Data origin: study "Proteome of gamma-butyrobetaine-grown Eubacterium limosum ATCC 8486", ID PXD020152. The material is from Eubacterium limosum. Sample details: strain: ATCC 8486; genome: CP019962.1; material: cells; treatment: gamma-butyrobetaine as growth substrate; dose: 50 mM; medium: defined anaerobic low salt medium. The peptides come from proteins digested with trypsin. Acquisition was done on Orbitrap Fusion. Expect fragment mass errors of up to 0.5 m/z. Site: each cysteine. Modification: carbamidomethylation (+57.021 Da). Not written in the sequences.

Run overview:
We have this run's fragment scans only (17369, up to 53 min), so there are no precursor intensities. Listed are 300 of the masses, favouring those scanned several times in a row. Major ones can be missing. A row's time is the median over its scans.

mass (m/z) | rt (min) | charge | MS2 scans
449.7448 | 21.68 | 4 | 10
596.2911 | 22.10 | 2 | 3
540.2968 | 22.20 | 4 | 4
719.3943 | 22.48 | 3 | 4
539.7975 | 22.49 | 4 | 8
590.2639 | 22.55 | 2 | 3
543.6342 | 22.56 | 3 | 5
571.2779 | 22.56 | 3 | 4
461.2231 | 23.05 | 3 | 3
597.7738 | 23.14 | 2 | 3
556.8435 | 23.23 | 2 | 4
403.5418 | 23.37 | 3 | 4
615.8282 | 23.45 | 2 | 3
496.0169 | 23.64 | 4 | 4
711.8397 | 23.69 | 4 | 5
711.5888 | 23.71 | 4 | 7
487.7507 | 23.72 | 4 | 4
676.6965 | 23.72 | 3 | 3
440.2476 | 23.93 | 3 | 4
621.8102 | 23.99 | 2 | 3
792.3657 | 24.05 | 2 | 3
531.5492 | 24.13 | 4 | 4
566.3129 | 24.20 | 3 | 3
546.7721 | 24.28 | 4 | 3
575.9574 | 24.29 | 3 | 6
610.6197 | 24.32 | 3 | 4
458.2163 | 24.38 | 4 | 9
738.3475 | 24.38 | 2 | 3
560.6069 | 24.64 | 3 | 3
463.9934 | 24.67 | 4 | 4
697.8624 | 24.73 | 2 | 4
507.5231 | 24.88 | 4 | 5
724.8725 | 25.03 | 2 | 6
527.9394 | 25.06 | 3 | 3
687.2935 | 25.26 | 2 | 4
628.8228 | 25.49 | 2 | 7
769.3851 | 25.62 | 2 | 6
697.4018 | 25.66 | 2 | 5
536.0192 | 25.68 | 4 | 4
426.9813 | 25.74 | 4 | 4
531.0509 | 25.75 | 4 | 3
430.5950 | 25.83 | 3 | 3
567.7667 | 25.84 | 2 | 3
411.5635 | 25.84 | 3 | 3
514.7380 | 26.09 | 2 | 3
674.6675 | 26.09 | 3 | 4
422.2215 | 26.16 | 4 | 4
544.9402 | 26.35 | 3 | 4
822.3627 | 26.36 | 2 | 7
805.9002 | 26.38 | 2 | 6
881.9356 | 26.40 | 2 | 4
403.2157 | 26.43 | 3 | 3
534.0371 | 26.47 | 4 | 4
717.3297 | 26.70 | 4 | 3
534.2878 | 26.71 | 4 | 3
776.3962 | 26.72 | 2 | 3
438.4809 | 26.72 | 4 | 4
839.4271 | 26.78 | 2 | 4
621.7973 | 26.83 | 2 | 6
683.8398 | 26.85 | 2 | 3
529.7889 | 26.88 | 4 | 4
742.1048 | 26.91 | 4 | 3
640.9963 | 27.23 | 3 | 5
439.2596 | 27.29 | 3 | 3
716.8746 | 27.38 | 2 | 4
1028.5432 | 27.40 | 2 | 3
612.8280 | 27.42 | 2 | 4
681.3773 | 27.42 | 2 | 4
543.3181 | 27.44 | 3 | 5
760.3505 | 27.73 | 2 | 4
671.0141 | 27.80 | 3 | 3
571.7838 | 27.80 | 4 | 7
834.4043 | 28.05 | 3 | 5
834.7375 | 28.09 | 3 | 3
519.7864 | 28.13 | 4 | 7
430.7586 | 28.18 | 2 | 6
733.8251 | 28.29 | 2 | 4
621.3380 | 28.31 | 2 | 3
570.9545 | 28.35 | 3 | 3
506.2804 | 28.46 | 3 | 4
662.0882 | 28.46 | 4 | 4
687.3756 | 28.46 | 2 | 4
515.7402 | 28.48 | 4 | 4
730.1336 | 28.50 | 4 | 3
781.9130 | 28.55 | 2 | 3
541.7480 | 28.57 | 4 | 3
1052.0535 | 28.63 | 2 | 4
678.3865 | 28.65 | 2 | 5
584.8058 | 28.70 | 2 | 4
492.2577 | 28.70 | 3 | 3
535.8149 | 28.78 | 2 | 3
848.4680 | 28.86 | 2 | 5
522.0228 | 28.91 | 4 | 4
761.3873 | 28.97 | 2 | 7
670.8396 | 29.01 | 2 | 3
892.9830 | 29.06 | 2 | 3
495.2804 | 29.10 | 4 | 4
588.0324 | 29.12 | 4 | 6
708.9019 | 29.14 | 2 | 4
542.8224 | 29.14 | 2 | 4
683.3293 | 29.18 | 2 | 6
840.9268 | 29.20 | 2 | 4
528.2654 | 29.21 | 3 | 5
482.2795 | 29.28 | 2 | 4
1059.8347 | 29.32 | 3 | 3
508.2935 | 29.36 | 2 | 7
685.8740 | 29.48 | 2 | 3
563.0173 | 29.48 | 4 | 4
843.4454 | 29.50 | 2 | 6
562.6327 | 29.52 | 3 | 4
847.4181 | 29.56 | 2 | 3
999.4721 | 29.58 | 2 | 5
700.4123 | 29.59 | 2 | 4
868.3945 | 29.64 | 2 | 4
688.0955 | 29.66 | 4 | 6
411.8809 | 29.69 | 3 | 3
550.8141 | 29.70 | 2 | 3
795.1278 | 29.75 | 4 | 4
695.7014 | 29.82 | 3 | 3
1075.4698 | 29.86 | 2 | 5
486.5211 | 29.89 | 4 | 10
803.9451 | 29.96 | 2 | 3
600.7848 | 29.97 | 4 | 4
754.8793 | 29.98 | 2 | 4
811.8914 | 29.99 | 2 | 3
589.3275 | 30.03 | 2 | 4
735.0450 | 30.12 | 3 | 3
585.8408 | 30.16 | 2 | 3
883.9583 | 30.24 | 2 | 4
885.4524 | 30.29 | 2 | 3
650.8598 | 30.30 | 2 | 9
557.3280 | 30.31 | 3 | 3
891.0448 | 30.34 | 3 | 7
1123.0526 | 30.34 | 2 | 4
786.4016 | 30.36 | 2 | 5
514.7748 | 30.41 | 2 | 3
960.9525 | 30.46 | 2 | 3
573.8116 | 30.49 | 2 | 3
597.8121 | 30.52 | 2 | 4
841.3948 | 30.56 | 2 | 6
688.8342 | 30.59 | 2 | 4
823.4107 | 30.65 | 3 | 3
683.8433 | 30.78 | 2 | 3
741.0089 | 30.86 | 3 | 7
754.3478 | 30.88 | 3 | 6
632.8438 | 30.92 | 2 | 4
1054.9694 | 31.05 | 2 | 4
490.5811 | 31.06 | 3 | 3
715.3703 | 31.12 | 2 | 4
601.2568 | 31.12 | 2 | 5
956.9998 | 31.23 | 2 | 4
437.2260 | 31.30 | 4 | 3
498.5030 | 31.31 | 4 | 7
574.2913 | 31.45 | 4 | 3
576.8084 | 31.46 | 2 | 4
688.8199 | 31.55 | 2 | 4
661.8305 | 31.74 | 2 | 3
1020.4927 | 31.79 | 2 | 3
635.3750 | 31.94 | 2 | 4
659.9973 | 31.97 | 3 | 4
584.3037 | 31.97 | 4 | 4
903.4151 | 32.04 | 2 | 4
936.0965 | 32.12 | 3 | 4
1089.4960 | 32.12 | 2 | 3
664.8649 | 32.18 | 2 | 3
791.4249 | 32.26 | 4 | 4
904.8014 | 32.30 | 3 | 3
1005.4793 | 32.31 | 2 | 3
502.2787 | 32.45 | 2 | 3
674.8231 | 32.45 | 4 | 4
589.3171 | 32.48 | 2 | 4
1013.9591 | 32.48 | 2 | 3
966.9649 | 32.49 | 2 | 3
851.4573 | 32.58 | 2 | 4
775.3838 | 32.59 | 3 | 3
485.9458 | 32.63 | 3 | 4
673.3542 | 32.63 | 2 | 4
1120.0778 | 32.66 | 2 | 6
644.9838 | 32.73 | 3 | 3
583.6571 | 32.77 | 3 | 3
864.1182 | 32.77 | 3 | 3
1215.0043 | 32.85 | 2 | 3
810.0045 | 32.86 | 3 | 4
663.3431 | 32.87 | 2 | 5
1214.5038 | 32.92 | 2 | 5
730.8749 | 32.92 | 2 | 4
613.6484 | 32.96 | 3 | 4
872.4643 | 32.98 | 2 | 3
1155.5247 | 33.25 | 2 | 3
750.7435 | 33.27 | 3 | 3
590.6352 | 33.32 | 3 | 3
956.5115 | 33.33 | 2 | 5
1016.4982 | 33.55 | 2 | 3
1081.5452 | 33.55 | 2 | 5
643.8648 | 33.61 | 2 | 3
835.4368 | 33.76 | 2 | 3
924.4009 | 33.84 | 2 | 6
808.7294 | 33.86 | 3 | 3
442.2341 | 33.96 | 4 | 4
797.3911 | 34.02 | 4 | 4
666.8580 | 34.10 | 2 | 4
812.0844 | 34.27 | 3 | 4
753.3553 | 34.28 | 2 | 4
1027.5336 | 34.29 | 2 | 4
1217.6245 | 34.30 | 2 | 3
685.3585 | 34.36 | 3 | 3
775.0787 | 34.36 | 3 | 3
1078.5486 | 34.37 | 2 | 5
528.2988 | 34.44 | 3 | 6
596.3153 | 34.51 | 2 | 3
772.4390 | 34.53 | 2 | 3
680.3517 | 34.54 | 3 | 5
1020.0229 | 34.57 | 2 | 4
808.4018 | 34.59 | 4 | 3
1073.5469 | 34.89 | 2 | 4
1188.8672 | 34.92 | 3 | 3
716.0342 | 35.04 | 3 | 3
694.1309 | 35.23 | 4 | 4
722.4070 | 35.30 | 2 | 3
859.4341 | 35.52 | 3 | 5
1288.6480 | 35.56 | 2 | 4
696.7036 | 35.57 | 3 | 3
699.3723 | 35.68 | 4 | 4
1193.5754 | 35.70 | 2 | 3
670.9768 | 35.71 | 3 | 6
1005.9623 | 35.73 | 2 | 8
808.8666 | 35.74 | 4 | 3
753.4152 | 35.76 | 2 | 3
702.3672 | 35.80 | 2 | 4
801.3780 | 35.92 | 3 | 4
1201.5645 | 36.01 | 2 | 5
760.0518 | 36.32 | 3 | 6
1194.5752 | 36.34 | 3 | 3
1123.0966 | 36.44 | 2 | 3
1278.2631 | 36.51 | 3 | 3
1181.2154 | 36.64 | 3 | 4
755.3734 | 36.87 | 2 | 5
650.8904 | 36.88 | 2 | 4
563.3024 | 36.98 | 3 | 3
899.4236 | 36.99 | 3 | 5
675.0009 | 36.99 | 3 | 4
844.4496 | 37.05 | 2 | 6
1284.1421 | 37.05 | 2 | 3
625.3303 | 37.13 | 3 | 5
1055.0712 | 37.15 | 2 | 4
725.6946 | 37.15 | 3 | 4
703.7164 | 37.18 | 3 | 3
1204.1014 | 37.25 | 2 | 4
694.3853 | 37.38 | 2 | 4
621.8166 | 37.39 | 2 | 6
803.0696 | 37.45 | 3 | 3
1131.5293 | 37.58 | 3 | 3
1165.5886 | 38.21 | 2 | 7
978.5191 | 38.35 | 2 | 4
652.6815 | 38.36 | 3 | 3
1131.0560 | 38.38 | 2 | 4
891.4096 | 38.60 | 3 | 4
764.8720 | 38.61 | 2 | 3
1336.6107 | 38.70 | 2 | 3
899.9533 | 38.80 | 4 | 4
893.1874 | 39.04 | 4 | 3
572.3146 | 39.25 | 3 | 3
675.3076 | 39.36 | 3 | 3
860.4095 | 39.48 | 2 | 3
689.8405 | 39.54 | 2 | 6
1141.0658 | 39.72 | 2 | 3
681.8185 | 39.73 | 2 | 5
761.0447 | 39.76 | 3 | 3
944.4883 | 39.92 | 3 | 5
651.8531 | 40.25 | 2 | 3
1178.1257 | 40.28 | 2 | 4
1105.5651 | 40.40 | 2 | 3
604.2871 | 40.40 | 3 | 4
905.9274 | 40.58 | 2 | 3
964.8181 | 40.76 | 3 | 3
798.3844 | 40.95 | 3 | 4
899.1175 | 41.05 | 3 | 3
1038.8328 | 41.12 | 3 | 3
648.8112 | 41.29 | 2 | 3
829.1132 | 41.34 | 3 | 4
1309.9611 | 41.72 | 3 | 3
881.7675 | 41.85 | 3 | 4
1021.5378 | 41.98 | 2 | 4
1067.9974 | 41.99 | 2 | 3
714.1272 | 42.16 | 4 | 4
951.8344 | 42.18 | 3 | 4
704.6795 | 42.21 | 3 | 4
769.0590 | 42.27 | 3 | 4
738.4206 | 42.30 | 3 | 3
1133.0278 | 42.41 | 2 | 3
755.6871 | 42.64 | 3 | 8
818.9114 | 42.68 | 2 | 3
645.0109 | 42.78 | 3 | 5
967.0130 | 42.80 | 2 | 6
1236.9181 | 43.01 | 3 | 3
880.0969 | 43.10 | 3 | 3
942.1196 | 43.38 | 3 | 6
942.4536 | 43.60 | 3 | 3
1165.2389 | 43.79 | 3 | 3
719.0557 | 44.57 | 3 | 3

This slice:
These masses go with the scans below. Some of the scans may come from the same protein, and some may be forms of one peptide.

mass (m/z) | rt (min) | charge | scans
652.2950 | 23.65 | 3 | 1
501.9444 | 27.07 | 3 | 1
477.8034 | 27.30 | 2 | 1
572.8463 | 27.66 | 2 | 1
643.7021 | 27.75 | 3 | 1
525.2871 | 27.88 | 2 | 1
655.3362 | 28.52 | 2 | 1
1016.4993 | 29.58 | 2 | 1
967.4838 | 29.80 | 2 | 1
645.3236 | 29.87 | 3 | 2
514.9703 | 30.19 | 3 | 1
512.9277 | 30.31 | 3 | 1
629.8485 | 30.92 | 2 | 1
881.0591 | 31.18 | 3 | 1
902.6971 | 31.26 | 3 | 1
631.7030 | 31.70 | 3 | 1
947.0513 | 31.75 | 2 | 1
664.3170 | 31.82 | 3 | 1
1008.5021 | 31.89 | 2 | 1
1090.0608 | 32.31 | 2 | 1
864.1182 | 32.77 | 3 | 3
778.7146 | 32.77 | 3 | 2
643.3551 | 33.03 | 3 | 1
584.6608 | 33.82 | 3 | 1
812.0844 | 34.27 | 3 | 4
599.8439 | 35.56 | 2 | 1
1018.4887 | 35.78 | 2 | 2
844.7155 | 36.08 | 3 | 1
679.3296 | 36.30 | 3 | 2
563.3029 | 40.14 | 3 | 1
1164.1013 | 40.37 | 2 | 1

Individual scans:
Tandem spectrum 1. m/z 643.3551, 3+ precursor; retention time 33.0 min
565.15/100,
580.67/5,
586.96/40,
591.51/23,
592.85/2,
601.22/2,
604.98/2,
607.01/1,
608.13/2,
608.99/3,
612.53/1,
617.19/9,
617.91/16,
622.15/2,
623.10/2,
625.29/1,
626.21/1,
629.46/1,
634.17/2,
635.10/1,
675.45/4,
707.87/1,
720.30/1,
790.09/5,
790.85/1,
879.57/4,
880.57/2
Interpretation: GIPADKLPSITDPFVTTR
Probability: 0.60
Runners-up: none close
Protein: histidine kinase (B2M23_11920, A0AAC9QV17), if the peptide is right
Peak labels:
* 617.19 = y11++
* 586.96 = y16+++
* 565.15 = b6-NH3

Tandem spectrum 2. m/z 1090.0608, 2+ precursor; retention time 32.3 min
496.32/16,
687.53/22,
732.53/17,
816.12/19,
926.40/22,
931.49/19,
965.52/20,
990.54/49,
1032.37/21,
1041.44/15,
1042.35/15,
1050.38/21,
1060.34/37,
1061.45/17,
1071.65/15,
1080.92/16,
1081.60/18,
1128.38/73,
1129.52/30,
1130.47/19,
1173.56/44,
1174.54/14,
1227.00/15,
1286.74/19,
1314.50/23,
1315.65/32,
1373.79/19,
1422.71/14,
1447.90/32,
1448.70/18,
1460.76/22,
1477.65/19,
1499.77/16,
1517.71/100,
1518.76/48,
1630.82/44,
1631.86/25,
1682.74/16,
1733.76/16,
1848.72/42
Interpretation: AQGYEIGSSLLEEDKIDLAK
Probability: 0.99
Runners-up: none close
Protein: Phosphoglycerate kinase (pgk, A0AAC9QQX7)
Peak labels:
* 931.49 = y8
* 1060.34 = y9
* 1173.56 = y10
* 1286.74 = y11
* 1373.79 = y12
* 1460.76 = y13
* 1517.71 = y14
* 1630.82 = y15
* 816.12 = y15++
* 990.54 = y18++
* 1733.76 = b16
* 1848.72 = b17
* 1499.77 = y14-H2O
* 687.53 = y6 or y12++
* 1080.92 = parent-H2O++
* 1061.45 = y9 iso1
* 1174.54 = y10 iso1
* 1518.76 = y14 iso1
* 1631.86 = y15 iso1

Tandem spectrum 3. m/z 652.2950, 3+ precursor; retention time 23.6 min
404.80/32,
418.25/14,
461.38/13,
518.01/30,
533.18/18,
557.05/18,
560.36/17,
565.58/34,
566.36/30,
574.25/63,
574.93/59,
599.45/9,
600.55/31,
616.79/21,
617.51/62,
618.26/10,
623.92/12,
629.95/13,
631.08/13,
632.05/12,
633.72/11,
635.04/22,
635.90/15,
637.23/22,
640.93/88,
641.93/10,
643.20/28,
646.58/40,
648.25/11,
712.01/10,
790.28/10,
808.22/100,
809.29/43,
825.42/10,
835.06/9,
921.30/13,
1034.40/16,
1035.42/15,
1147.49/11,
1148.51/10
Interpretation: VHIINNNDNICDDENR
Probability: 0.90
Runners-up: none close
Protein: Glycosyltransferase 2-like domain-containing protein (B2M23_07260, A0AAC9QTD7)
Peak labels:
* 418.25 = y3
* 533.18 = y4
* 648.25 = y5
* 808.22 = y6
* 404.80 = y6++
* 921.30 = y7
* 1034.40 = b9
* 1147.49 = b10
* 574.25 = b10++
* 712.01 = b12++
* 790.28 = y6-H2O
* 560.36 = b5-NH3
* 518.01 = b9++ or y8++
* 646.58 = parent-H2O+++
* 809.29 = y6 iso1
* 1148.51 = b10 iso1

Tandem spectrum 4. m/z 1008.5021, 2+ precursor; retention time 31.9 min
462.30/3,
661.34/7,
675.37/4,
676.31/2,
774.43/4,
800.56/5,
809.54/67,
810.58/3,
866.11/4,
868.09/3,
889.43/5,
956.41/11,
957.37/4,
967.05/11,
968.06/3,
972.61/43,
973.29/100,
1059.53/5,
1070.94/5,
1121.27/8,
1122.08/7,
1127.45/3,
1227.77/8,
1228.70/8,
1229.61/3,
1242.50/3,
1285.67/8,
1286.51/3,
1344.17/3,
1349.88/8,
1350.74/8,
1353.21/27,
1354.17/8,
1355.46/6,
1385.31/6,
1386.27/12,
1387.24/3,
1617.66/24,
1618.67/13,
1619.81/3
Interpretation: VDAIPADQM[+15.9949]GLDIGVETQK
Probability: 0.70
Runners-up: VDAIPSDQMGLDIGVETQK (prob. 0.15)
The evidence is split between these peptides.
Peak labels (best match):
* 661.34 = y6
* 774.43 = y7
* 889.43 = y8
* 1059.53 = y10
* 1617.66 = y15
* 809.54 = y15++
* 866.11 = y16++
* 957.37 = b9
* 1127.45 = b11
* 1242.50 = b12
* 1618.67 = y15 iso1

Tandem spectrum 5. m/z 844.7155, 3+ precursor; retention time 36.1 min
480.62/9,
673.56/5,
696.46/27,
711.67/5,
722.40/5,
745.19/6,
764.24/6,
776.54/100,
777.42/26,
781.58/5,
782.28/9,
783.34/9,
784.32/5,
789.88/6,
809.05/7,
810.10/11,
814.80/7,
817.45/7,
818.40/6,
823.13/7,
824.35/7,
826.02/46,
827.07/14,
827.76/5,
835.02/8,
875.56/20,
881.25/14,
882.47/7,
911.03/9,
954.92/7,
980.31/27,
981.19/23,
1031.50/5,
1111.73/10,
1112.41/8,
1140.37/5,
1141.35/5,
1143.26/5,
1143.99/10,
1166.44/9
Interpretation: FDGDEFAVVCPGAGEEELEAVYK as its M+1 isotope
Probability: 0.90
Runners-up: none close
Protein: GGDEF domain-containing protein (B2M23_12115, A0AAC9QV23)
Peak labels:
* 722.40 = y6
* 1166.44 = y10
* 696.46 = y13++
* 826.02 = y15++
* 875.56 = y16++
* 911.03 = y17++
* 782.28 = b7
* 881.25 = b8
* 1140.37 = b10
* 711.67 = b14++
* 1111.73 = b21++
* 764.24 = b7-H2O
* 1112.41 = a10
* 776.54 = y14++ or b15++
* 980.31 = y8 or b9

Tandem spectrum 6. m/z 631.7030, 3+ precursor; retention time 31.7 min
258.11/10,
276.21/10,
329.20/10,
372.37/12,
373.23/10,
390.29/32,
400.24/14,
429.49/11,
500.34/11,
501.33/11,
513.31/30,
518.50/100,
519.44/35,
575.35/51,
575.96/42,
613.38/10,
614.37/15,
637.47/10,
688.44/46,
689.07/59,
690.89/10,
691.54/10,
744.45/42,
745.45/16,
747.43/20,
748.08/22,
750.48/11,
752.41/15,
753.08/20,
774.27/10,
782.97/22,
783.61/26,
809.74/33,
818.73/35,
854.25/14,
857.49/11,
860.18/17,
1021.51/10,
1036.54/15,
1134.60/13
Interpretation: DAAAALKPGQILLLQNTR
Probability: 0.99
Runners-up: none close
Protein: Phosphoglycerate kinase (pgk, A0AAC9QQX7)
Peak labels:
* 276.21 = y2
* 390.29 = y3
* 744.45 = y6
* 857.49 = y7
* 429.49 = y7++
* 690.89 = y12++
* 747.43 = y13++
* 782.97 = y14++
* 818.73 = y15++
* 854.25 = y16++
* 258.11 = b3
* 329.20 = b4
* 400.24 = b5
* 513.31 = b6
* 1036.54 = b11
* 575.35 = b12++
* 688.44 = b14++
* 752.41 = b15++
* 809.74 = b16++
* 860.18 = b17++
* 500.34 = y4-H2O
* 614.37 = y5-NH3
* 518.50 = y4 or b11++
* 613.38 = y5-H2O or a7
* 745.45 = y6 iso1

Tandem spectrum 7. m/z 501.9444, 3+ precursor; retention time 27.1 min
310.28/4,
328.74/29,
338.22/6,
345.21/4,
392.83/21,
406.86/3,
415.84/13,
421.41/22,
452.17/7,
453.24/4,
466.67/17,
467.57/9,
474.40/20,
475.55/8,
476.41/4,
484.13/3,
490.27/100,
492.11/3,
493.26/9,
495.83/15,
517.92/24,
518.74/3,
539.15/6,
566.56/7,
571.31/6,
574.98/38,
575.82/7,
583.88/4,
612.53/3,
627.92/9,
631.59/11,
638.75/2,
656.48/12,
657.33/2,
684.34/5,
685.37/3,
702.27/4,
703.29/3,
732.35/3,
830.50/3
Interpretation: ELINSYKPDVIGR
Probability: 0.99
Runners-up: none close
Protein: SAM-dependent methyltransferase (B2M23_19530, A0AAC9QXQ7)
Peak labels:
* 345.21 = y3
* 328.74 = y6++
* 392.83 = y7++
* 474.40 = y8++
* 517.92 = y9++
* 574.98 = y10++
* 631.59 = y11++
* 421.41 = y11+++
* 338.22 = b3-H2O
* 627.92 = b11-H2O++
* 656.48 = y6 or b12-H2O++

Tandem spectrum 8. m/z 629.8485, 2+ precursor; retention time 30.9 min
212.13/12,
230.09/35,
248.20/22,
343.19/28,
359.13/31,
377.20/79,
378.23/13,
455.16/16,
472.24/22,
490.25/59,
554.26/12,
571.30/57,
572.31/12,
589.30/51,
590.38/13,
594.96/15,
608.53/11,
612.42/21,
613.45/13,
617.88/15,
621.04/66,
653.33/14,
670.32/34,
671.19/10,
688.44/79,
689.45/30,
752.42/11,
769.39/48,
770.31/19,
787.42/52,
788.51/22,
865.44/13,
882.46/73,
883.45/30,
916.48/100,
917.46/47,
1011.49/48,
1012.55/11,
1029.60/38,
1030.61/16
Interpretation: DNIEVVVLETK
Probability: 0.99
Runners-up: none close
Protein: Ion-translocating oxidoreductase complex subunit C (rnfC, A0AAC9QXY9)
Peak labels:
* 248.20 = y2
* 377.20 = y3
* 490.25 = y4
* 589.30 = y5
* 688.44 = y6
* 787.42 = y7
* 916.48 = y8
* 1029.60 = y9
* 230.09 = b2
* 343.19 = b3
* 571.30 = b5
* 670.32 = b6
* 769.39 = b7
* 882.46 = b8
* 1011.49 = b9
* 212.13 = b2-H2O
* 455.16 = b4-NH3
* 554.26 = b5-NH3
* 653.33 = b6-NH3
* 752.42 = b7-NH3
* 865.44 = b8-NH3
* 472.24 = b4 or y4-H2O
* 621.04 = parent-H2O++
* 378.23 = y3 iso1
* 572.31 = b5 iso1
* 590.38 = y5 iso1
* 671.19 = b6 iso1
* 689.45 = y6 iso1
* 770.31 = b7 iso1
* 788.51 = y7 iso1
* 883.45 = b8 iso1
* 917.46 = y8 iso1
* 1030.61 = y9 iso1

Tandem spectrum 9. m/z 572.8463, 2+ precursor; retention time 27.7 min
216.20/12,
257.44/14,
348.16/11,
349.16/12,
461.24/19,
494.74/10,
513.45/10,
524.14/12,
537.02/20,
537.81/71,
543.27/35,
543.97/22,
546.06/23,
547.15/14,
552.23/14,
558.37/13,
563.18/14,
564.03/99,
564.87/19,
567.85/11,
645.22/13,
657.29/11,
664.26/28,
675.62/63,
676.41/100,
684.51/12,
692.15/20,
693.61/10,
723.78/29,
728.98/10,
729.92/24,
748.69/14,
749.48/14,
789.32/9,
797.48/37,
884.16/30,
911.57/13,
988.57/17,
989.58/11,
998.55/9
Interpretation: RPFVAILGGSK
Probability: 0.99
Runners-up: none close
Protein: Phosphoglycerate kinase (pgk, A0AAC9QQX7)
Peak labels:
* 348.16 = y4
* 461.24 = y5
* 988.57 = y10
* 494.74 = y10++
* 684.51 = b6
* 797.48 = b7
* 911.57 = b9
* 998.55 = b10
* 564.03 = parent-H2O++
* 989.58 = y10 iso1

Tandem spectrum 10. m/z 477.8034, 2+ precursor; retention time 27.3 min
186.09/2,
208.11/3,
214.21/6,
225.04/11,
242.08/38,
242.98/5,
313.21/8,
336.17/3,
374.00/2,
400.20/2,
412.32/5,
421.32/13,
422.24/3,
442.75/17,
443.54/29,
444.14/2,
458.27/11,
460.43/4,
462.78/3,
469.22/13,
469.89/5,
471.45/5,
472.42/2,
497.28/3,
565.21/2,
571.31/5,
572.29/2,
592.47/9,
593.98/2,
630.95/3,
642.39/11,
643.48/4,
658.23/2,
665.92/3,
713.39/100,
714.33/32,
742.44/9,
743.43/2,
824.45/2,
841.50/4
Interpretation: IQAALPTIK
Probability: 0.99
Runners-up: none close
Protein: Phosphoglycerate kinase (pgk, A0AAC9QQX7)
Peak labels:
* 458.27 = y4
* 571.31 = y5
* 642.39 = y6
* 713.39 = y7
* 841.50 = y8
* 421.32 = y8++
* 242.08 = b2
* 313.21 = b3
* 497.28 = b5
* 824.45 = y8-NH3
* 225.04 = b2-NH3
* 214.21 = a2
* 572.29 = y5 iso1
* 643.48 = y6 iso1
* 714.33 = y7 iso1

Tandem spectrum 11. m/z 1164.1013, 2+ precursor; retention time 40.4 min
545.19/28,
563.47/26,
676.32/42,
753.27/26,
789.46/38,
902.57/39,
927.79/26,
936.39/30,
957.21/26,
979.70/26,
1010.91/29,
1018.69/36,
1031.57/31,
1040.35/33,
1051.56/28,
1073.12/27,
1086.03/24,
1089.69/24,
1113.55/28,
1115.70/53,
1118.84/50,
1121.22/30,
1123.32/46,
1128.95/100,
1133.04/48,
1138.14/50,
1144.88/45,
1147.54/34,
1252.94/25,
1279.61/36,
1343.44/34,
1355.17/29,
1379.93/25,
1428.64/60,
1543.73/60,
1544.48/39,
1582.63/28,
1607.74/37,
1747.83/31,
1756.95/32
Interpretation: LTINENVDGNLLEIIIEDN[+0.9840]GK
Probability: 0.85
Runners-up: none close
Protein: histidine kinase (B2M23_11920, A0AAC9QV17)
Peak labels:
* 563.47 = y5
* 676.32 = y6
* 789.46 = y7
* 902.57 = y8
* 1031.57 = y9
* 1428.64 = y13
* 1543.73 = y14
* 1756.95 = y16
* 545.19 = y5-H2O

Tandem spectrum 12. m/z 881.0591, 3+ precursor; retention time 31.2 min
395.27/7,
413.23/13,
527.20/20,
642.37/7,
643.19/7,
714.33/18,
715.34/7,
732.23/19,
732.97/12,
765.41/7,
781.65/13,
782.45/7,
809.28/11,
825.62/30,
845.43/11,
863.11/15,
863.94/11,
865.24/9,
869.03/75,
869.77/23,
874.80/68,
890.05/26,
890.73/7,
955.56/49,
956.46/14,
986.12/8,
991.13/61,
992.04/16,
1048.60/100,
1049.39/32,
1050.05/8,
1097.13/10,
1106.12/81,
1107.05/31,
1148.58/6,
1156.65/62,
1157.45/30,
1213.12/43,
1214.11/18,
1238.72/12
Interpretation: not identified

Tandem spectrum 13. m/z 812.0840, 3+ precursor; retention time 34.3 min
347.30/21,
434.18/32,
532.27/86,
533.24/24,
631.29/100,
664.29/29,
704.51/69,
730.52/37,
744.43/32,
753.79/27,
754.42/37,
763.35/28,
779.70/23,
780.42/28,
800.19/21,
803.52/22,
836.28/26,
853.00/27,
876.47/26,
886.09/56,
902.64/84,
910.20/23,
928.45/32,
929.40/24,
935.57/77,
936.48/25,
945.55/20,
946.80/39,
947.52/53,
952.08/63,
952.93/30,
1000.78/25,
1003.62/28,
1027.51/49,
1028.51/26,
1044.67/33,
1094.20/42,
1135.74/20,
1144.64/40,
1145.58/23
Interpretation: LSEVLGTEVVFNDDGEVVGQVTK
Probability: 0.90
Runners-up: none close
Protein: Phosphoglycerate kinase (pgk, A0AAC9QQX7)
Peak labels:
* 347.30 = y3
* 532.27 = y5
* 631.29 = y6
* 730.52 = y7
* 704.51 = y13++
* 753.79 = y14++
* 803.52 = y15++
* 946.80 = y18++
* 1003.62 = y19++
* 928.45 = b9
* 1027.51 = b10
* 853.00 = b16++
* 902.64 = b17++
* 952.08 = b18++
* 1044.67 = b20++
* 1094.20 = b21++
* 1144.64 = b22++
* 1135.74 = b22-H2O++
* 533.24 = y5 iso1
* 929.40 = b9 iso1
* 1028.51 = b10 iso1

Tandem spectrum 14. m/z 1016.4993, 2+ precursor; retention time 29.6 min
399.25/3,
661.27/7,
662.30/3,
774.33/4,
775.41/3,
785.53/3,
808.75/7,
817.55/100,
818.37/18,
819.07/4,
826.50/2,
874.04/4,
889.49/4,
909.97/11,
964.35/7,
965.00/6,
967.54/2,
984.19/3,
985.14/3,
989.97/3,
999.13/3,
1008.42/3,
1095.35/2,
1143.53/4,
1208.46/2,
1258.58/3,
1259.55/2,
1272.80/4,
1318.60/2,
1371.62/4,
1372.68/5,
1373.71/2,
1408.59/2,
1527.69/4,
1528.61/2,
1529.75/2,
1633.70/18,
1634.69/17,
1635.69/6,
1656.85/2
Interpretation: VDAIPSDQM[+15.9949]GLDIGVETQK
Probability: 0.90
Runners-up: none close
Protein: Phosphoglycerate kinase (pgk, A0AAC9QQX7)
Peak labels:
* 661.27 = y6
* 774.33 = y7
* 889.49 = y8
* 1633.70 = y15
* 817.55 = y15++
* 874.04 = y16++
* 399.25 = b4
* 826.50 = b8
* 1143.53 = b11
* 1258.58 = b12
* 1371.62 = b13
* 1527.69 = b15
* 1656.85 = b16
* 662.30 = y6 iso1
* 775.41 = y7 iso1
* 1259.55 = b12 iso1
* 1528.61 = b15 iso1
* 1634.69 = y15 iso1

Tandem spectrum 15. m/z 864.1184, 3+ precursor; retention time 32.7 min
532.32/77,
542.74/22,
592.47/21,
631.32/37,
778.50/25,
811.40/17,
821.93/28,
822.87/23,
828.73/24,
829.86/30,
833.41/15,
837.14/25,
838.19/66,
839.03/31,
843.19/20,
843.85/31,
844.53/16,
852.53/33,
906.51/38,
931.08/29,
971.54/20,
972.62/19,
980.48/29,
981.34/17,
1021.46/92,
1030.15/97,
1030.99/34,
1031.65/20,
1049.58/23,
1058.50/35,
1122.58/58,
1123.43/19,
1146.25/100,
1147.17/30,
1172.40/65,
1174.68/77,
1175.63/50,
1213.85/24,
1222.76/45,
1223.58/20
Against scan 13, the neutral mass is about 156.10 Da heavier. Recurring here: that scan's y5 and y6. Moved by the same mass, divided by the ion's charge: scan 13's b16++ to 931.08 (b17++ here), b17++ to 980.48 (b18++ here), b18++ to 1030.15 (b19++ here), b20++ to 1122.58 (b21++ here), b21++ to 1172.40 (b22++ here).
Interpretation: RLSEVLGTEVVFNDDGEVVGQVTK
Probability: 0.99
Runners-up: none close
Protein: Phosphoglycerate kinase (pgk, A0AAC9QQX7)
Peak labels:
* 532.32 = y5
* 631.32 = y6
* 1031.65 = y10
* 1146.25 = y11
* 542.74 = b10++
* 592.47 = b11++
* 838.19 = b15++
* 931.08 = b17++
* 980.48 = b18++
* 1030.15 = b19++
* 1058.50 = b20++
* 1122.58 = b21++
* 1172.40 = b22++
* 1222.76 = b23++
* 971.54 = b18-H2O++
* 1049.58 = b20-H2O++
* 1213.85 = b23-H2O++
* 1147.17 = y11 iso1

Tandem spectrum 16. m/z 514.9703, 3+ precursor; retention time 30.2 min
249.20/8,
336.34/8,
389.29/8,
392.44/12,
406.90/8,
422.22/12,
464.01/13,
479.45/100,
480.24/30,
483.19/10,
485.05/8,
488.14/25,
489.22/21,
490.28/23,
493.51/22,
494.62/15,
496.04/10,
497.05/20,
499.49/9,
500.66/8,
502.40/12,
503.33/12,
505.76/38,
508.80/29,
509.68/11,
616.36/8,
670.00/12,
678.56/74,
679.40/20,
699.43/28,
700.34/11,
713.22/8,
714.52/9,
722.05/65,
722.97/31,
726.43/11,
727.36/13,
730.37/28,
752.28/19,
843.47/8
Interpretation: VSDKIGVINNLLEK as its M+1 isotope
Probability: 0.99
Runners-up: none close
Protein: Phosphoglycerate kinase (pgk, A0AAC9QQX7)
Peak labels:
* 389.29 = y3
* 502.40 = y4
* 616.36 = y5
* 730.37 = y6
* 843.47 = y7
* 422.22 = y7++
* 678.56 = y12++
* 722.05 = y13++
* 699.43 = b7
* 406.90 = b8++
* 464.01 = b9++
* 508.80 = parent-H2O+++
* 700.34 = b7 iso1

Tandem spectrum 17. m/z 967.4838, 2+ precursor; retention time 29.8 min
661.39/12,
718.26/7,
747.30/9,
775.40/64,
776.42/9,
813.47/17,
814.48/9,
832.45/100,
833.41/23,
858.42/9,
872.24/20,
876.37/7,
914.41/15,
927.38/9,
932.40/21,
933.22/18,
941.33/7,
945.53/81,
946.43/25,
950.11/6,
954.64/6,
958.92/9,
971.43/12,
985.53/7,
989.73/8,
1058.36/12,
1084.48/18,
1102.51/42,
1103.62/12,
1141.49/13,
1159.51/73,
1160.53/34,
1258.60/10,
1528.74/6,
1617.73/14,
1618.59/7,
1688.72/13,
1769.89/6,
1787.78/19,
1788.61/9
Interpretation: AMAESDAVTIIGGGDSAAAVK
Probability: 0.99
Runners-up: none close
Protein: Phosphoglycerate kinase (pgk, A0AAC9QQX7)
Peak labels:
* 661.39 = y7
* 718.26 = y8
* 775.40 = y9
* 832.45 = y10
* 945.53 = y11
* 1058.36 = y12
* 1258.60 = y14
* 932.40 = y20++
* 876.37 = b9
* 989.73 = b10
* 1102.51 = b11
* 1617.73 = b18
* 1688.72 = b19
* 1787.78 = b20
* 927.38 = y11-H2O
* 858.42 = b9-H2O
* 971.43 = b10-H2O
* 1084.48 = b11-H2O
* 1141.49 = b12-H2O
* 1528.74 = b17-H2O
* 1769.89 = b20-H2O
* 747.30 = a8
* 1159.51 = y13 or b12
* 776.42 = y9 iso1
* 833.41 = y10 iso1
* 946.43 = y11 iso1
* 1103.62 = b11 iso1
* 1618.59 = b18 iso1
* 1788.61 = b20 iso1

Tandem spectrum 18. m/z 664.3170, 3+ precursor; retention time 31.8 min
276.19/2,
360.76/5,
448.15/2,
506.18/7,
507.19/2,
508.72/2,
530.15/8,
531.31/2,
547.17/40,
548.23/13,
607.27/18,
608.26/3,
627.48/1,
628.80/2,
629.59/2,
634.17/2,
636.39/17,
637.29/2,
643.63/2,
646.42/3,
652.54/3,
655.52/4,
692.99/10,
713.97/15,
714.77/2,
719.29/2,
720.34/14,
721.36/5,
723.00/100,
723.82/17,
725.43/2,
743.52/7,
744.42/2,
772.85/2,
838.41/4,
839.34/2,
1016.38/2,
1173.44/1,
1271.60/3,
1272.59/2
Interpretation: ADFNVPLNEDGVITDDTR
Probability: 0.90
Runners-up: none close
Protein: Phosphoglycerate kinase (pgk, A0AAC9QQX7)
Peak labels:
* 276.19 = y2
* 506.18 = y4
* 607.27 = y5
* 720.34 = y6
* 360.76 = y6++
* 723.00 = y13++
* 448.15 = b4
* 547.17 = b5
* 1271.60 = b12
* 636.39 = b12++
* 692.99 = b13++
* 743.52 = b14++
* 713.97 = y13-H2O++
* 530.15 = b5-NH3
* 507.19 = y4 iso1
* 531.31 = b5-NH3 iso1
* 548.23 = b5 iso1
* 608.26 = y5 iso1
* 721.36 = y6 iso1
* 1272.59 = b12 iso1

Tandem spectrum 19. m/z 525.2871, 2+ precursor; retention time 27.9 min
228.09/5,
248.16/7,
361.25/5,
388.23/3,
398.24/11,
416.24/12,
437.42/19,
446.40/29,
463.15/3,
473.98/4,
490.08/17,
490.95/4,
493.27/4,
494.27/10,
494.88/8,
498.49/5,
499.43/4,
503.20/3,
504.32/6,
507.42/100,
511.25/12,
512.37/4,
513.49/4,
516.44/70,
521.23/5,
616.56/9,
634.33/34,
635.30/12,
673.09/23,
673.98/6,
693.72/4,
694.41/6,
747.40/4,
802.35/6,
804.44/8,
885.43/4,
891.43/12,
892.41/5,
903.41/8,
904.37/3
Interpretation: GTSGILCLTK
Probability: 0.99
Runners-up: none close
Protein: Ion-translocating oxidoreductase complex subunit C (rnfC, A0AAC9QXY9)
Peak labels:
* 248.16 = y2
* 361.25 = y3
* 521.23 = y4
* 634.33 = y5
* 747.40 = y6
* 804.44 = y7
* 891.43 = y8
* 446.40 = y8++
* 416.24 = b5
* 802.35 = b8
* 903.41 = b9
* 503.20 = y4-H2O
* 437.42 = y8-H2O++
* 228.09 = b3-H2O
* 398.24 = b5-H2O
* 511.25 = b6-H2O
* 885.43 = b9-H2O
* 388.23 = a5
* 516.44 = parent-H2O++
* 512.37 = b6-H2O iso1
* 635.30 = y5 iso1
* 892.41 = y8 iso1
* 904.37 = b9 iso1

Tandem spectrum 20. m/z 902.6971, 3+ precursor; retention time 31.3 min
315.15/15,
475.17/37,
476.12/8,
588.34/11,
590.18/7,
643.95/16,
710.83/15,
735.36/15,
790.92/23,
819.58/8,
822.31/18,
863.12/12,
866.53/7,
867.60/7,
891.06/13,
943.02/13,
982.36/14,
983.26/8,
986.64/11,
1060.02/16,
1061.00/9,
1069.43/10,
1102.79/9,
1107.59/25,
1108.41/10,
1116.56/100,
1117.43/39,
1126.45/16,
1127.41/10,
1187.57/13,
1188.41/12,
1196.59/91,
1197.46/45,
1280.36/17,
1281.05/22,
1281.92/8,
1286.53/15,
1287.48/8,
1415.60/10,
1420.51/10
Interpretation: CEEYHALDCIECGSCSFICPAK
Probability: 0.99
Runners-up: none close
Protein: Ion-translocating oxidoreductase complex subunit C (rnfC, A0AAC9QXY9)
Peak labels:
* 315.15 = y3
* 475.17 = y4
* 588.34 = y5
* 735.36 = y6
* 822.31 = y7
* 982.36 = y8
* 1069.43 = y9
* 1126.45 = y10
* 1286.53 = y11
* 643.95 = y11++
* 1415.60 = y12
* 590.18 = b9++
* 1420.51 = b11
* 710.83 = b11++
* 790.92 = b12++
* 819.58 = b13++
* 863.12 = b14++
* 943.02 = b15++
* 986.64 = b16++
* 1060.02 = b17++
* 1116.56 = b18++
* 1196.59 = b19++
* 1280.36 = b21++
* 1107.59 = b18-H2O++
* 1187.57 = b19-H2O++
* 476.12 = y4 iso1
* 983.26 = y8 iso1
* 1127.41 = y10 iso1
* 1287.48 = y11 iso1

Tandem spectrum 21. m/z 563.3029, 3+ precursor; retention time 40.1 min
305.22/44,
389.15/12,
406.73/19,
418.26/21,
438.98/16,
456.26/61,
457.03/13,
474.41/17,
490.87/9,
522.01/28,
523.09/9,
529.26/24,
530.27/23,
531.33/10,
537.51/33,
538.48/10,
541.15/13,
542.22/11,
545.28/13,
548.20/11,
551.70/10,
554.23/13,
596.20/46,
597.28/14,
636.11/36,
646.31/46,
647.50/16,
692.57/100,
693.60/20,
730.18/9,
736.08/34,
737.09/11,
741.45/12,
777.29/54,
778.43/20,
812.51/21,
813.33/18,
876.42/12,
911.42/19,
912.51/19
Interpretation: LDLAQAEAVMDIISAK
Probability: 0.99
Runners-up: none close
Protein: tRNA modification GTPase MnmE (mnmE, A0AAC9QRX1)
Peak labels:
* 305.22 = y3
* 418.26 = y4
* 646.31 = y6
* 777.29 = y7
* 389.15 = y7++
* 876.42 = y8
* 438.98 = y8++
* 474.41 = y9++
* 541.15 = b5
* 741.45 = b7
* 812.51 = b8
* 406.73 = b8++
* 911.42 = b9
* 456.26 = b9++
* 522.01 = b10++
* 636.11 = b12++
* 692.57 = b13++
* 736.08 = b14++
* 647.50 = y6 iso1
* 778.43 = y7 iso1

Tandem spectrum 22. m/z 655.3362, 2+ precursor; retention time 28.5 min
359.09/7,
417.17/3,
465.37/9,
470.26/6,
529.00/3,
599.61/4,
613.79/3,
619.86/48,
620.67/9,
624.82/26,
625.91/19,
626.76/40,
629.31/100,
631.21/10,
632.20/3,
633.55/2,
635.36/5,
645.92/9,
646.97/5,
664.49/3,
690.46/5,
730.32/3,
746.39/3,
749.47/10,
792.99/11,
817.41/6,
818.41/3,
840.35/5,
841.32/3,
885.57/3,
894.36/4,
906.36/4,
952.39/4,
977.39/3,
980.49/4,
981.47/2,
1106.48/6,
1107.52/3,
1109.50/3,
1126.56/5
Interpretation: SLEYSVGQLEGK
Probability: 0.90
Runners-up: none close
Protein: tRNA modification GTPase MnmE (mnmE, A0AAC9QRX1)
Peak labels:
* 631.21 = y6
* 730.32 = y7
* 817.41 = y8
* 980.49 = y9
* 1109.50 = y10
* 977.39 = b9
* 1106.48 = b10
* 465.37 = a4
* 632.20 = y6 iso1
* 818.41 = y8 iso1
* 981.47 = y9 iso1
* 1107.52 = b10 iso1

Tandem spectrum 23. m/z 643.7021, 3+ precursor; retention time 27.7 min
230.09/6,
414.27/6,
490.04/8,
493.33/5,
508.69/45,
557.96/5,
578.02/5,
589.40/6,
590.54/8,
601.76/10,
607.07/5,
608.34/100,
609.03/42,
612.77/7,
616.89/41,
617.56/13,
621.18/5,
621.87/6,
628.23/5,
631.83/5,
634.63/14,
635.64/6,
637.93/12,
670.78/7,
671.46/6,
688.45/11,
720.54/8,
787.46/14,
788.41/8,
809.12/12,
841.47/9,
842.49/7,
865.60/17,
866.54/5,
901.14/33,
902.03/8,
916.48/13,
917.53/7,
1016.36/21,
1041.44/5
Compared with scan 8, the neutral mass is about 670.40 Da heavier. The peaks in common include scan 8's y4, y5, y6, y7 and y8.
Interpretation: KAITEKDNIEVVVLETK
Probability: 0.99
Runners-up: none close
Protein: Ion-translocating oxidoreductase complex subunit C (rnfC, A0AAC9QXY9)
Peak labels:
* 490.04 = y4
* 589.40 = y5
* 688.45 = y6
* 787.46 = y7
* 916.48 = y8
* 809.12 = y14++
* 865.60 = y15++
* 901.14 = y16++
* 414.27 = b4
* 670.78 = b12++
* 720.54 = b13++
* 841.47 = b15++
* 230.09 = y2-H2O
* 637.93 = parent-H2O+++
* 788.41 = y7 iso1
* 917.53 = y8 iso1

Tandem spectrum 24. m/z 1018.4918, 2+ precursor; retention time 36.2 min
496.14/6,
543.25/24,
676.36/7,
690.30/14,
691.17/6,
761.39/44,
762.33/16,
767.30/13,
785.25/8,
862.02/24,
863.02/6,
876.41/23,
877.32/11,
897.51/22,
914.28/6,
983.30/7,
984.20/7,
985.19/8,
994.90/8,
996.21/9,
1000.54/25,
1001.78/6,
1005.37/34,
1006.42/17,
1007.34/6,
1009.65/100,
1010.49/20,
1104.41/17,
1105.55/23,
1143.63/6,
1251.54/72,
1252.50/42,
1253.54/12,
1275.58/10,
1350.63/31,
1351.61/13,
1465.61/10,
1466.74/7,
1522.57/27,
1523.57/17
Interpretation: ELASLGDVFVEDAFGSSHR
Probability: 0.99
Runners-up: none close
Protein: Phosphoglycerate kinase (pgk, A0AAC9QQX7)
Peak labels:
* 543.25 = y5
* 690.30 = y6
* 761.39 = y7
* 876.41 = y8
* 1005.37 = y9
* 1104.41 = y10
* 1251.54 = y11
* 1350.63 = y12
* 1465.61 = y13
* 1522.57 = y14
* 862.02 = y16++
* 897.51 = y17++
* 785.25 = b8
* 1275.58 = b12
* 496.14 = b5-H2O
* 767.30 = b8-H2O
* 1009.65 = parent-H2O++
* 691.17 = y6 iso1
* 762.33 = y7 iso1
* 877.32 = y8 iso1
* 1006.42 = y9 iso1
* 1252.50 = y11 iso1
* 1351.61 = y12 iso1
* 1466.74 = y13 iso1
* 1523.57 = y14 iso1

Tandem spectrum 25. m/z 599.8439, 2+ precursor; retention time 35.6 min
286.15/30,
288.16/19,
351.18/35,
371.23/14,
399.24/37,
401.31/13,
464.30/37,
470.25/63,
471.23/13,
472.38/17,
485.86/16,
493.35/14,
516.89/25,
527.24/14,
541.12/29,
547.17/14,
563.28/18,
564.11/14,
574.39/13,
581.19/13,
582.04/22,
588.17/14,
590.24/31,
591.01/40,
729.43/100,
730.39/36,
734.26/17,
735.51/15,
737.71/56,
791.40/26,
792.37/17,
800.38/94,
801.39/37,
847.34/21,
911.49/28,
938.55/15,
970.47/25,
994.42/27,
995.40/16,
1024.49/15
Interpretation: DLGLAGAEALLR
Probability: 0.99
Runners-up: none close
Protein: GGDEF domain-containing protein (B2M23_12115, A0AAC9QV23)
Peak labels:
* 288.16 = y2
* 401.31 = y3
* 472.38 = y4
* 729.43 = y7
* 800.38 = y8
* 970.47 = y10
* 485.86 = y10++
* 286.15 = b3
* 399.24 = b4
* 470.25 = b5
* 527.24 = b6
* 911.49 = b10
* 1024.49 = b11
* 371.23 = a4
* 591.01 = parent-H2O++
* 471.23 = b5 iso1
* 730.39 = y7 iso1
* 801.39 = y8 iso1

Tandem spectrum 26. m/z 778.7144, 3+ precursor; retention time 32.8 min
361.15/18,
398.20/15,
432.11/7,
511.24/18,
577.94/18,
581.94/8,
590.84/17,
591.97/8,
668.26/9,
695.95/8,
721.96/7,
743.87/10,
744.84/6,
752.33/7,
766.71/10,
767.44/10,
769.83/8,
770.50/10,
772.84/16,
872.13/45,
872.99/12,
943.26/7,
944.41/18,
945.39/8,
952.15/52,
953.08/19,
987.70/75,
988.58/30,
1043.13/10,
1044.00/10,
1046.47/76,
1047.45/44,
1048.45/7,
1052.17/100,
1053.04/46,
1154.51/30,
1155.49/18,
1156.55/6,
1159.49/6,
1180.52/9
Interpretation: CAEACPIHLQPLYLAAYSEK
Probability: 0.90
Runners-up: none close
Protein: Ion-translocating oxidoreductase complex subunit C (rnfC, A0AAC9QXY9)
Peak labels:
* 668.26 = y6
* 944.41 = y8
* 1154.51 = y10
* 577.94 = y10++
* 766.71 = y13++
* 872.13 = y15++
* 952.15 = y16++
* 987.70 = y17++
* 1052.17 = y18++
* 361.15 = b3
* 432.11 = b4
* 1180.52 = b10
* 590.84 = b10++
* 695.95 = b12++
* 1043.13 = y18-H2O++
* 581.94 = b10-H2O++ or y15+++
* 772.84 = parent-H2O+++
* 945.39 = y8 iso1
* 1155.49 = y10 iso1

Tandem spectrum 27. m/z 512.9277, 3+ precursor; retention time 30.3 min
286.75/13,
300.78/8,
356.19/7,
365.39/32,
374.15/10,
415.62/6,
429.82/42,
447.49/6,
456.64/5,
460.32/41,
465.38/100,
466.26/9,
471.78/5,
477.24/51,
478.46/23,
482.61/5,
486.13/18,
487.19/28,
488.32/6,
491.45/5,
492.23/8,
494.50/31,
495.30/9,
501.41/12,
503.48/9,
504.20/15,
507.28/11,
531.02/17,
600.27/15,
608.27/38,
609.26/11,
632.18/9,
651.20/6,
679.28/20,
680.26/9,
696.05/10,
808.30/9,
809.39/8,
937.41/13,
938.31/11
Interpretation: HVHLLEEAMGCLK
Probability: 0.99
Runners-up: none close
Protein: tRNA modification GTPase MnmE (mnmE, A0AAC9QRX1)
Peak labels:
* 477.24 = y4
* 608.27 = y5
* 679.28 = y6
* 808.30 = y7
* 937.41 = y8
* 651.20 = y11++
* 374.15 = b3
* 487.19 = b4
* 600.27 = b5
* 300.78 = b5++
* 365.39 = b6++
* 429.82 = b7++
* 465.38 = b8++
* 531.02 = b9++
* 696.05 = b12++
* 488.32 = b4 iso1
* 609.26 = y5 iso1
* 680.26 = y6 iso1

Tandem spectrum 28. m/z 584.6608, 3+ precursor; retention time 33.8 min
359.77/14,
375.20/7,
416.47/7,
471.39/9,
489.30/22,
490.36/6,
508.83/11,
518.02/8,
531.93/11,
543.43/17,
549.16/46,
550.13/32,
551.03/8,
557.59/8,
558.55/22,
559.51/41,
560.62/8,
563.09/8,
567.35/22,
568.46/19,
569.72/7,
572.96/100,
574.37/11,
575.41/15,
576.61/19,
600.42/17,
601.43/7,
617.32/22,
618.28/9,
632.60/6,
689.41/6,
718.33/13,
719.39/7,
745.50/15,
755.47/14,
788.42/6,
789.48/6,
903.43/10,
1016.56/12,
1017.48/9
Interpretation: ELSLHILDITQNSIR
Probability: 0.99
Runners-up: none close
Protein: histidine kinase (B2M23_11920, A0AAC9QV17)
Peak labels:
* 375.20 = y3
* 489.30 = y4
* 617.32 = y5
* 718.33 = y6
* 359.77 = y6++
* 416.47 = y7++
* 755.47 = y13++
* 518.02 = b9++
* 632.60 = b11++
* 689.41 = b12++
* 788.42 = b7-H2O
* 903.43 = b8-H2O
* 1016.56 = b9-H2O
* 508.83 = b9-H2O++
* 559.51 = b10-H2O++
* 490.36 = y4 iso1
* 618.28 = y5 iso1
* 719.39 = y6 iso1
* 1017.48 = b9-H2O iso1

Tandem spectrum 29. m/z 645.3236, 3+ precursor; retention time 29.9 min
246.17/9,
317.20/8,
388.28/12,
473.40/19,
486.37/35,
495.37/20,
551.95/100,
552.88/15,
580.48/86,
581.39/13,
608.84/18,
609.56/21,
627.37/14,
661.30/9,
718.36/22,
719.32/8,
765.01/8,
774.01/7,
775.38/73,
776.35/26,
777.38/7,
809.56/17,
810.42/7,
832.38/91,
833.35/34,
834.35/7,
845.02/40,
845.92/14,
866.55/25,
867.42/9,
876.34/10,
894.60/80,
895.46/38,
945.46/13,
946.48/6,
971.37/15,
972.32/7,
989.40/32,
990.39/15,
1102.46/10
The same neutral mass as scan 17, at another charge and at about the same time. Shared peaks include that scan's b9, b10, b11, y7, y8, y9, y10 and y11.
Interpretation: AMAESDAVTIIGGGDSAAAVK
Probability: 0.99
Runners-up: none close
Protein: Phosphoglycerate kinase (pgk, A0AAC9QQX7)
Peak labels:
* 246.17 = y2
* 317.20 = y3
* 388.28 = y4
* 661.30 = y7
* 718.36 = y8
* 775.38 = y9
* 832.38 = y10
* 945.46 = y11
* 473.40 = y11++
* 866.55 = y19++
* 876.34 = b9
* 989.40 = b10
* 495.37 = b10++
* 1102.46 = b11
* 551.95 = b11++
* 608.84 = b13++
* 774.01 = b17++
* 809.56 = b18++
* 845.02 = b19++
* 894.60 = b20++
* 486.37 = b10-H2O++
* 765.01 = b17-H2O++
* 580.48 = y13++ or b12++
* 719.32 = y8 iso1
* 776.35 = y9 iso1
* 833.35 = y10 iso1
* 946.48 = y11 iso1
* 990.39 = b10 iso1

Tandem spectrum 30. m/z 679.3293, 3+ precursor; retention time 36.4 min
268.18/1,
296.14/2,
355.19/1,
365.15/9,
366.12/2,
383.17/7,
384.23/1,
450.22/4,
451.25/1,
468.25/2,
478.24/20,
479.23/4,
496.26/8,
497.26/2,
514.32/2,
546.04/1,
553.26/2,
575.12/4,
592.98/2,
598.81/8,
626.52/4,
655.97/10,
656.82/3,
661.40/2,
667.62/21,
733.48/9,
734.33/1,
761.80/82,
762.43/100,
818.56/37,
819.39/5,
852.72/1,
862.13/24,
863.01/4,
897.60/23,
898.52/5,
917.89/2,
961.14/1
Interpretation: ELASLGDVFVEDAFGSSHR
Probability: 0.90
Runners-up: none close
Protein: Phosphoglycerate kinase (pgk, A0AAC9QQX7)
Peak labels:
* 626.52 = y11++
* 733.48 = y13++
* 761.80 = y14++
* 818.56 = y15++
* 862.13 = y16++
* 575.12 = y16+++
* 897.60 = y17++
* 598.81 = y17+++
* 296.14 = b3-H2O
* 383.17 = b4-H2O
* 496.26 = b5-H2O
* 384.23 = b4-H2O iso1
* 497.26 = b5-H2O iso1

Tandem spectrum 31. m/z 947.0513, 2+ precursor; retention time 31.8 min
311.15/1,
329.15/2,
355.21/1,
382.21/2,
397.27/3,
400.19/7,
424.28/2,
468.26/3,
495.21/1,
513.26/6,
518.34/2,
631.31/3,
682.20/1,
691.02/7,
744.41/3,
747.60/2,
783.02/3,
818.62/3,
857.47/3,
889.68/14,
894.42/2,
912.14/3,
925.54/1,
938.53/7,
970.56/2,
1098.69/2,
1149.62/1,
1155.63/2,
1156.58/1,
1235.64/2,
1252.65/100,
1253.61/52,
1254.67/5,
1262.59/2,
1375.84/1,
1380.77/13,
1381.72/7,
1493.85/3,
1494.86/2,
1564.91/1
The same neutral mass as scan 6, at another charge and at about the same time. Recurring here: that scan's b4, b5, b6, y6, y7, y12++, y14++ and y15++.
Interpretation: DAAAALKPGQILLLQNTR
Probability: 0.99
Runners-up: none close
Protein: Phosphoglycerate kinase (pgk, A0AAC9QQX7)
Peak labels:
* 631.31 = y5
* 744.41 = y6
* 857.47 = y7
* 970.56 = y8
* 1155.63 = y10
* 1252.65 = y11
* 1380.77 = y12
* 691.02 = y12++
* 1493.85 = y13
* 783.02 = y14++
* 818.62 = y15++
* 889.68 = y17++
* 329.15 = b4
* 400.19 = b5
* 513.26 = b6
* 1149.62 = b12
* 1375.84 = b14
* 1235.64 = y11-NH3
* 495.21 = b6-H2O
* 1156.58 = y10 iso1
* 1253.61 = y11 iso1
* 1381.72 = y12 iso1
* 1494.86 = y13 iso1

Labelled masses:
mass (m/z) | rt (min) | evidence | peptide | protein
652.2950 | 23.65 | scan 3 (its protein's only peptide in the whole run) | VHIINNNDNICDDENR | Glycosyltransferase 2-like domain-containing protein (A0AAC9QTD7) (rests on one peptide)
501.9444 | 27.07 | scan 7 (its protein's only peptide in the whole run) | ELINSYKPDVIGR | SAM-dependent methyltransferase (A0AAC9QXQ7) (rests on one peptide)
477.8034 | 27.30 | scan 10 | IQAALPTIK | pgk
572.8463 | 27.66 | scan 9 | RPFVAILGGSK | pgk
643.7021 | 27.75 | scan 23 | KAITEKDNIEVVVLETK | rnfC
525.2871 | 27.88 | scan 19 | GTSGILCLTK | rnfC
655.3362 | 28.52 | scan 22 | SLEYSVGQLEGK | mnmE
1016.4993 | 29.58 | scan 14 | VDAIPSDQM[+15.9949]GLDIGVETQK | pgk
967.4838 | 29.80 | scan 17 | AMAESDAVTIIGGGDSAAAVK | pgk
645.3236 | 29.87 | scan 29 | AMAESDAVTIIGGGDSAAAVK | pgk
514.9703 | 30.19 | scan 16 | VSDKIGVINNLLEK as its M+1 isotope | pgk
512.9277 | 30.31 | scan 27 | HVHLLEEAMGCLK | mnmE
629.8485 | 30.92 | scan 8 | DNIEVVVLETK | rnfC
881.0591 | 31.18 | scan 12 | unknown | -
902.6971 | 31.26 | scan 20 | CEEYHALDCIECGSCSFICPAK | rnfC
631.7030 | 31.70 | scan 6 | DAAAALKPGQILLLQNTR | pgk
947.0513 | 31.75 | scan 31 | DAAAALKPGQILLLQNTR | pgk
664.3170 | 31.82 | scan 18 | ADFNVPLNEDGVITDDTR | pgk
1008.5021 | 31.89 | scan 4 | VDAIPADQM[+15.9949]GLDIGVETQK (uncertain) | -
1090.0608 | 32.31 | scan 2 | AQGYEIGSSLLEEDKIDLAK | pgk
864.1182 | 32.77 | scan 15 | RLSEVLGTEVVFNDDGEVVGQVTK | pgk
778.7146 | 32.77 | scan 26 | CAEACPIHLQPLYLAAYSEK | rnfC
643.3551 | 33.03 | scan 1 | GIPADKLPSITDPFVTTR (uncertain) | histidine kinase (A0AAC9QV17), if the peptide is right
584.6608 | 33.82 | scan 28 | ELSLHILDITQNSIR | histidine kinase (A0AAC9QV17)
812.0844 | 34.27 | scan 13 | LSEVLGTEVVFNDDGEVVGQVTK | pgk
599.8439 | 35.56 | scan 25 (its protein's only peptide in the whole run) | DLGLAGAEALLR | GGDEF domain-containing protein (A0AAC9QV23) (rests on one peptide)
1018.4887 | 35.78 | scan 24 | ELASLGDVFVEDAFGSSHR | pgk
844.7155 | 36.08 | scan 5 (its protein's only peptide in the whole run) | FDGDEFAVVCPGAGEEELEAVYK as its M+1 isotope | GGDEF domain-containing protein (A0AAC9QV23) (rests on one peptide)
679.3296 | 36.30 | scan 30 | ELASLGDVFVEDAFGSSHR | pgk
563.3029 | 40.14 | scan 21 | LDLAQAEAVMDIISAK | mnmE
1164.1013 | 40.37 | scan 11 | LTINENVDGNLLEIIIEDN[+0.9840]GK | histidine kinase (A0AAC9QV17)

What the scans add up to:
- Scans 2, 6, 9, 10, 13, 14, 15, 16, 17, 18, 24, 29, 30 and 31: 11 peptides of Phosphoglycerate kinase (pgk, A0AAC9QQX7). These scans cover residues 19-45, 79-120, 135-153, 189-213, 230-249, 285-303 and 339-359 of its 395 residues.
- Scans 5 and 25: 2 peptides of GGDEF domain-containing protein (B2M23_12115, A0AAC9QV23). These scans cover residues 213-235 and 336-347 of its 563 residues.
- Scans 8, 19, 20, 23 and 26: 5 peptides of Ion-translocating oxidoreductase complex subunit C (rnfC, A0AAC9QXY9). These scans cover residues 221-237, 351-360, 377-396 and 402-423 of its 446 residues.
- Scans 11 and 28: 2 peptides of histidine kinase (B2M23_11920, A0AAC9QV17). These scans cover residues 3-17 and 25-45 of its 182 residues. Scan 1 may belong here too.
- Scans 21, 22 and 27: 3 peptides of tRNA modification GTPase MnmE (mnmE, A0AAC9QRX1). These scans cover residues 132-147, 151-162 and 396-408 of its 458 residues.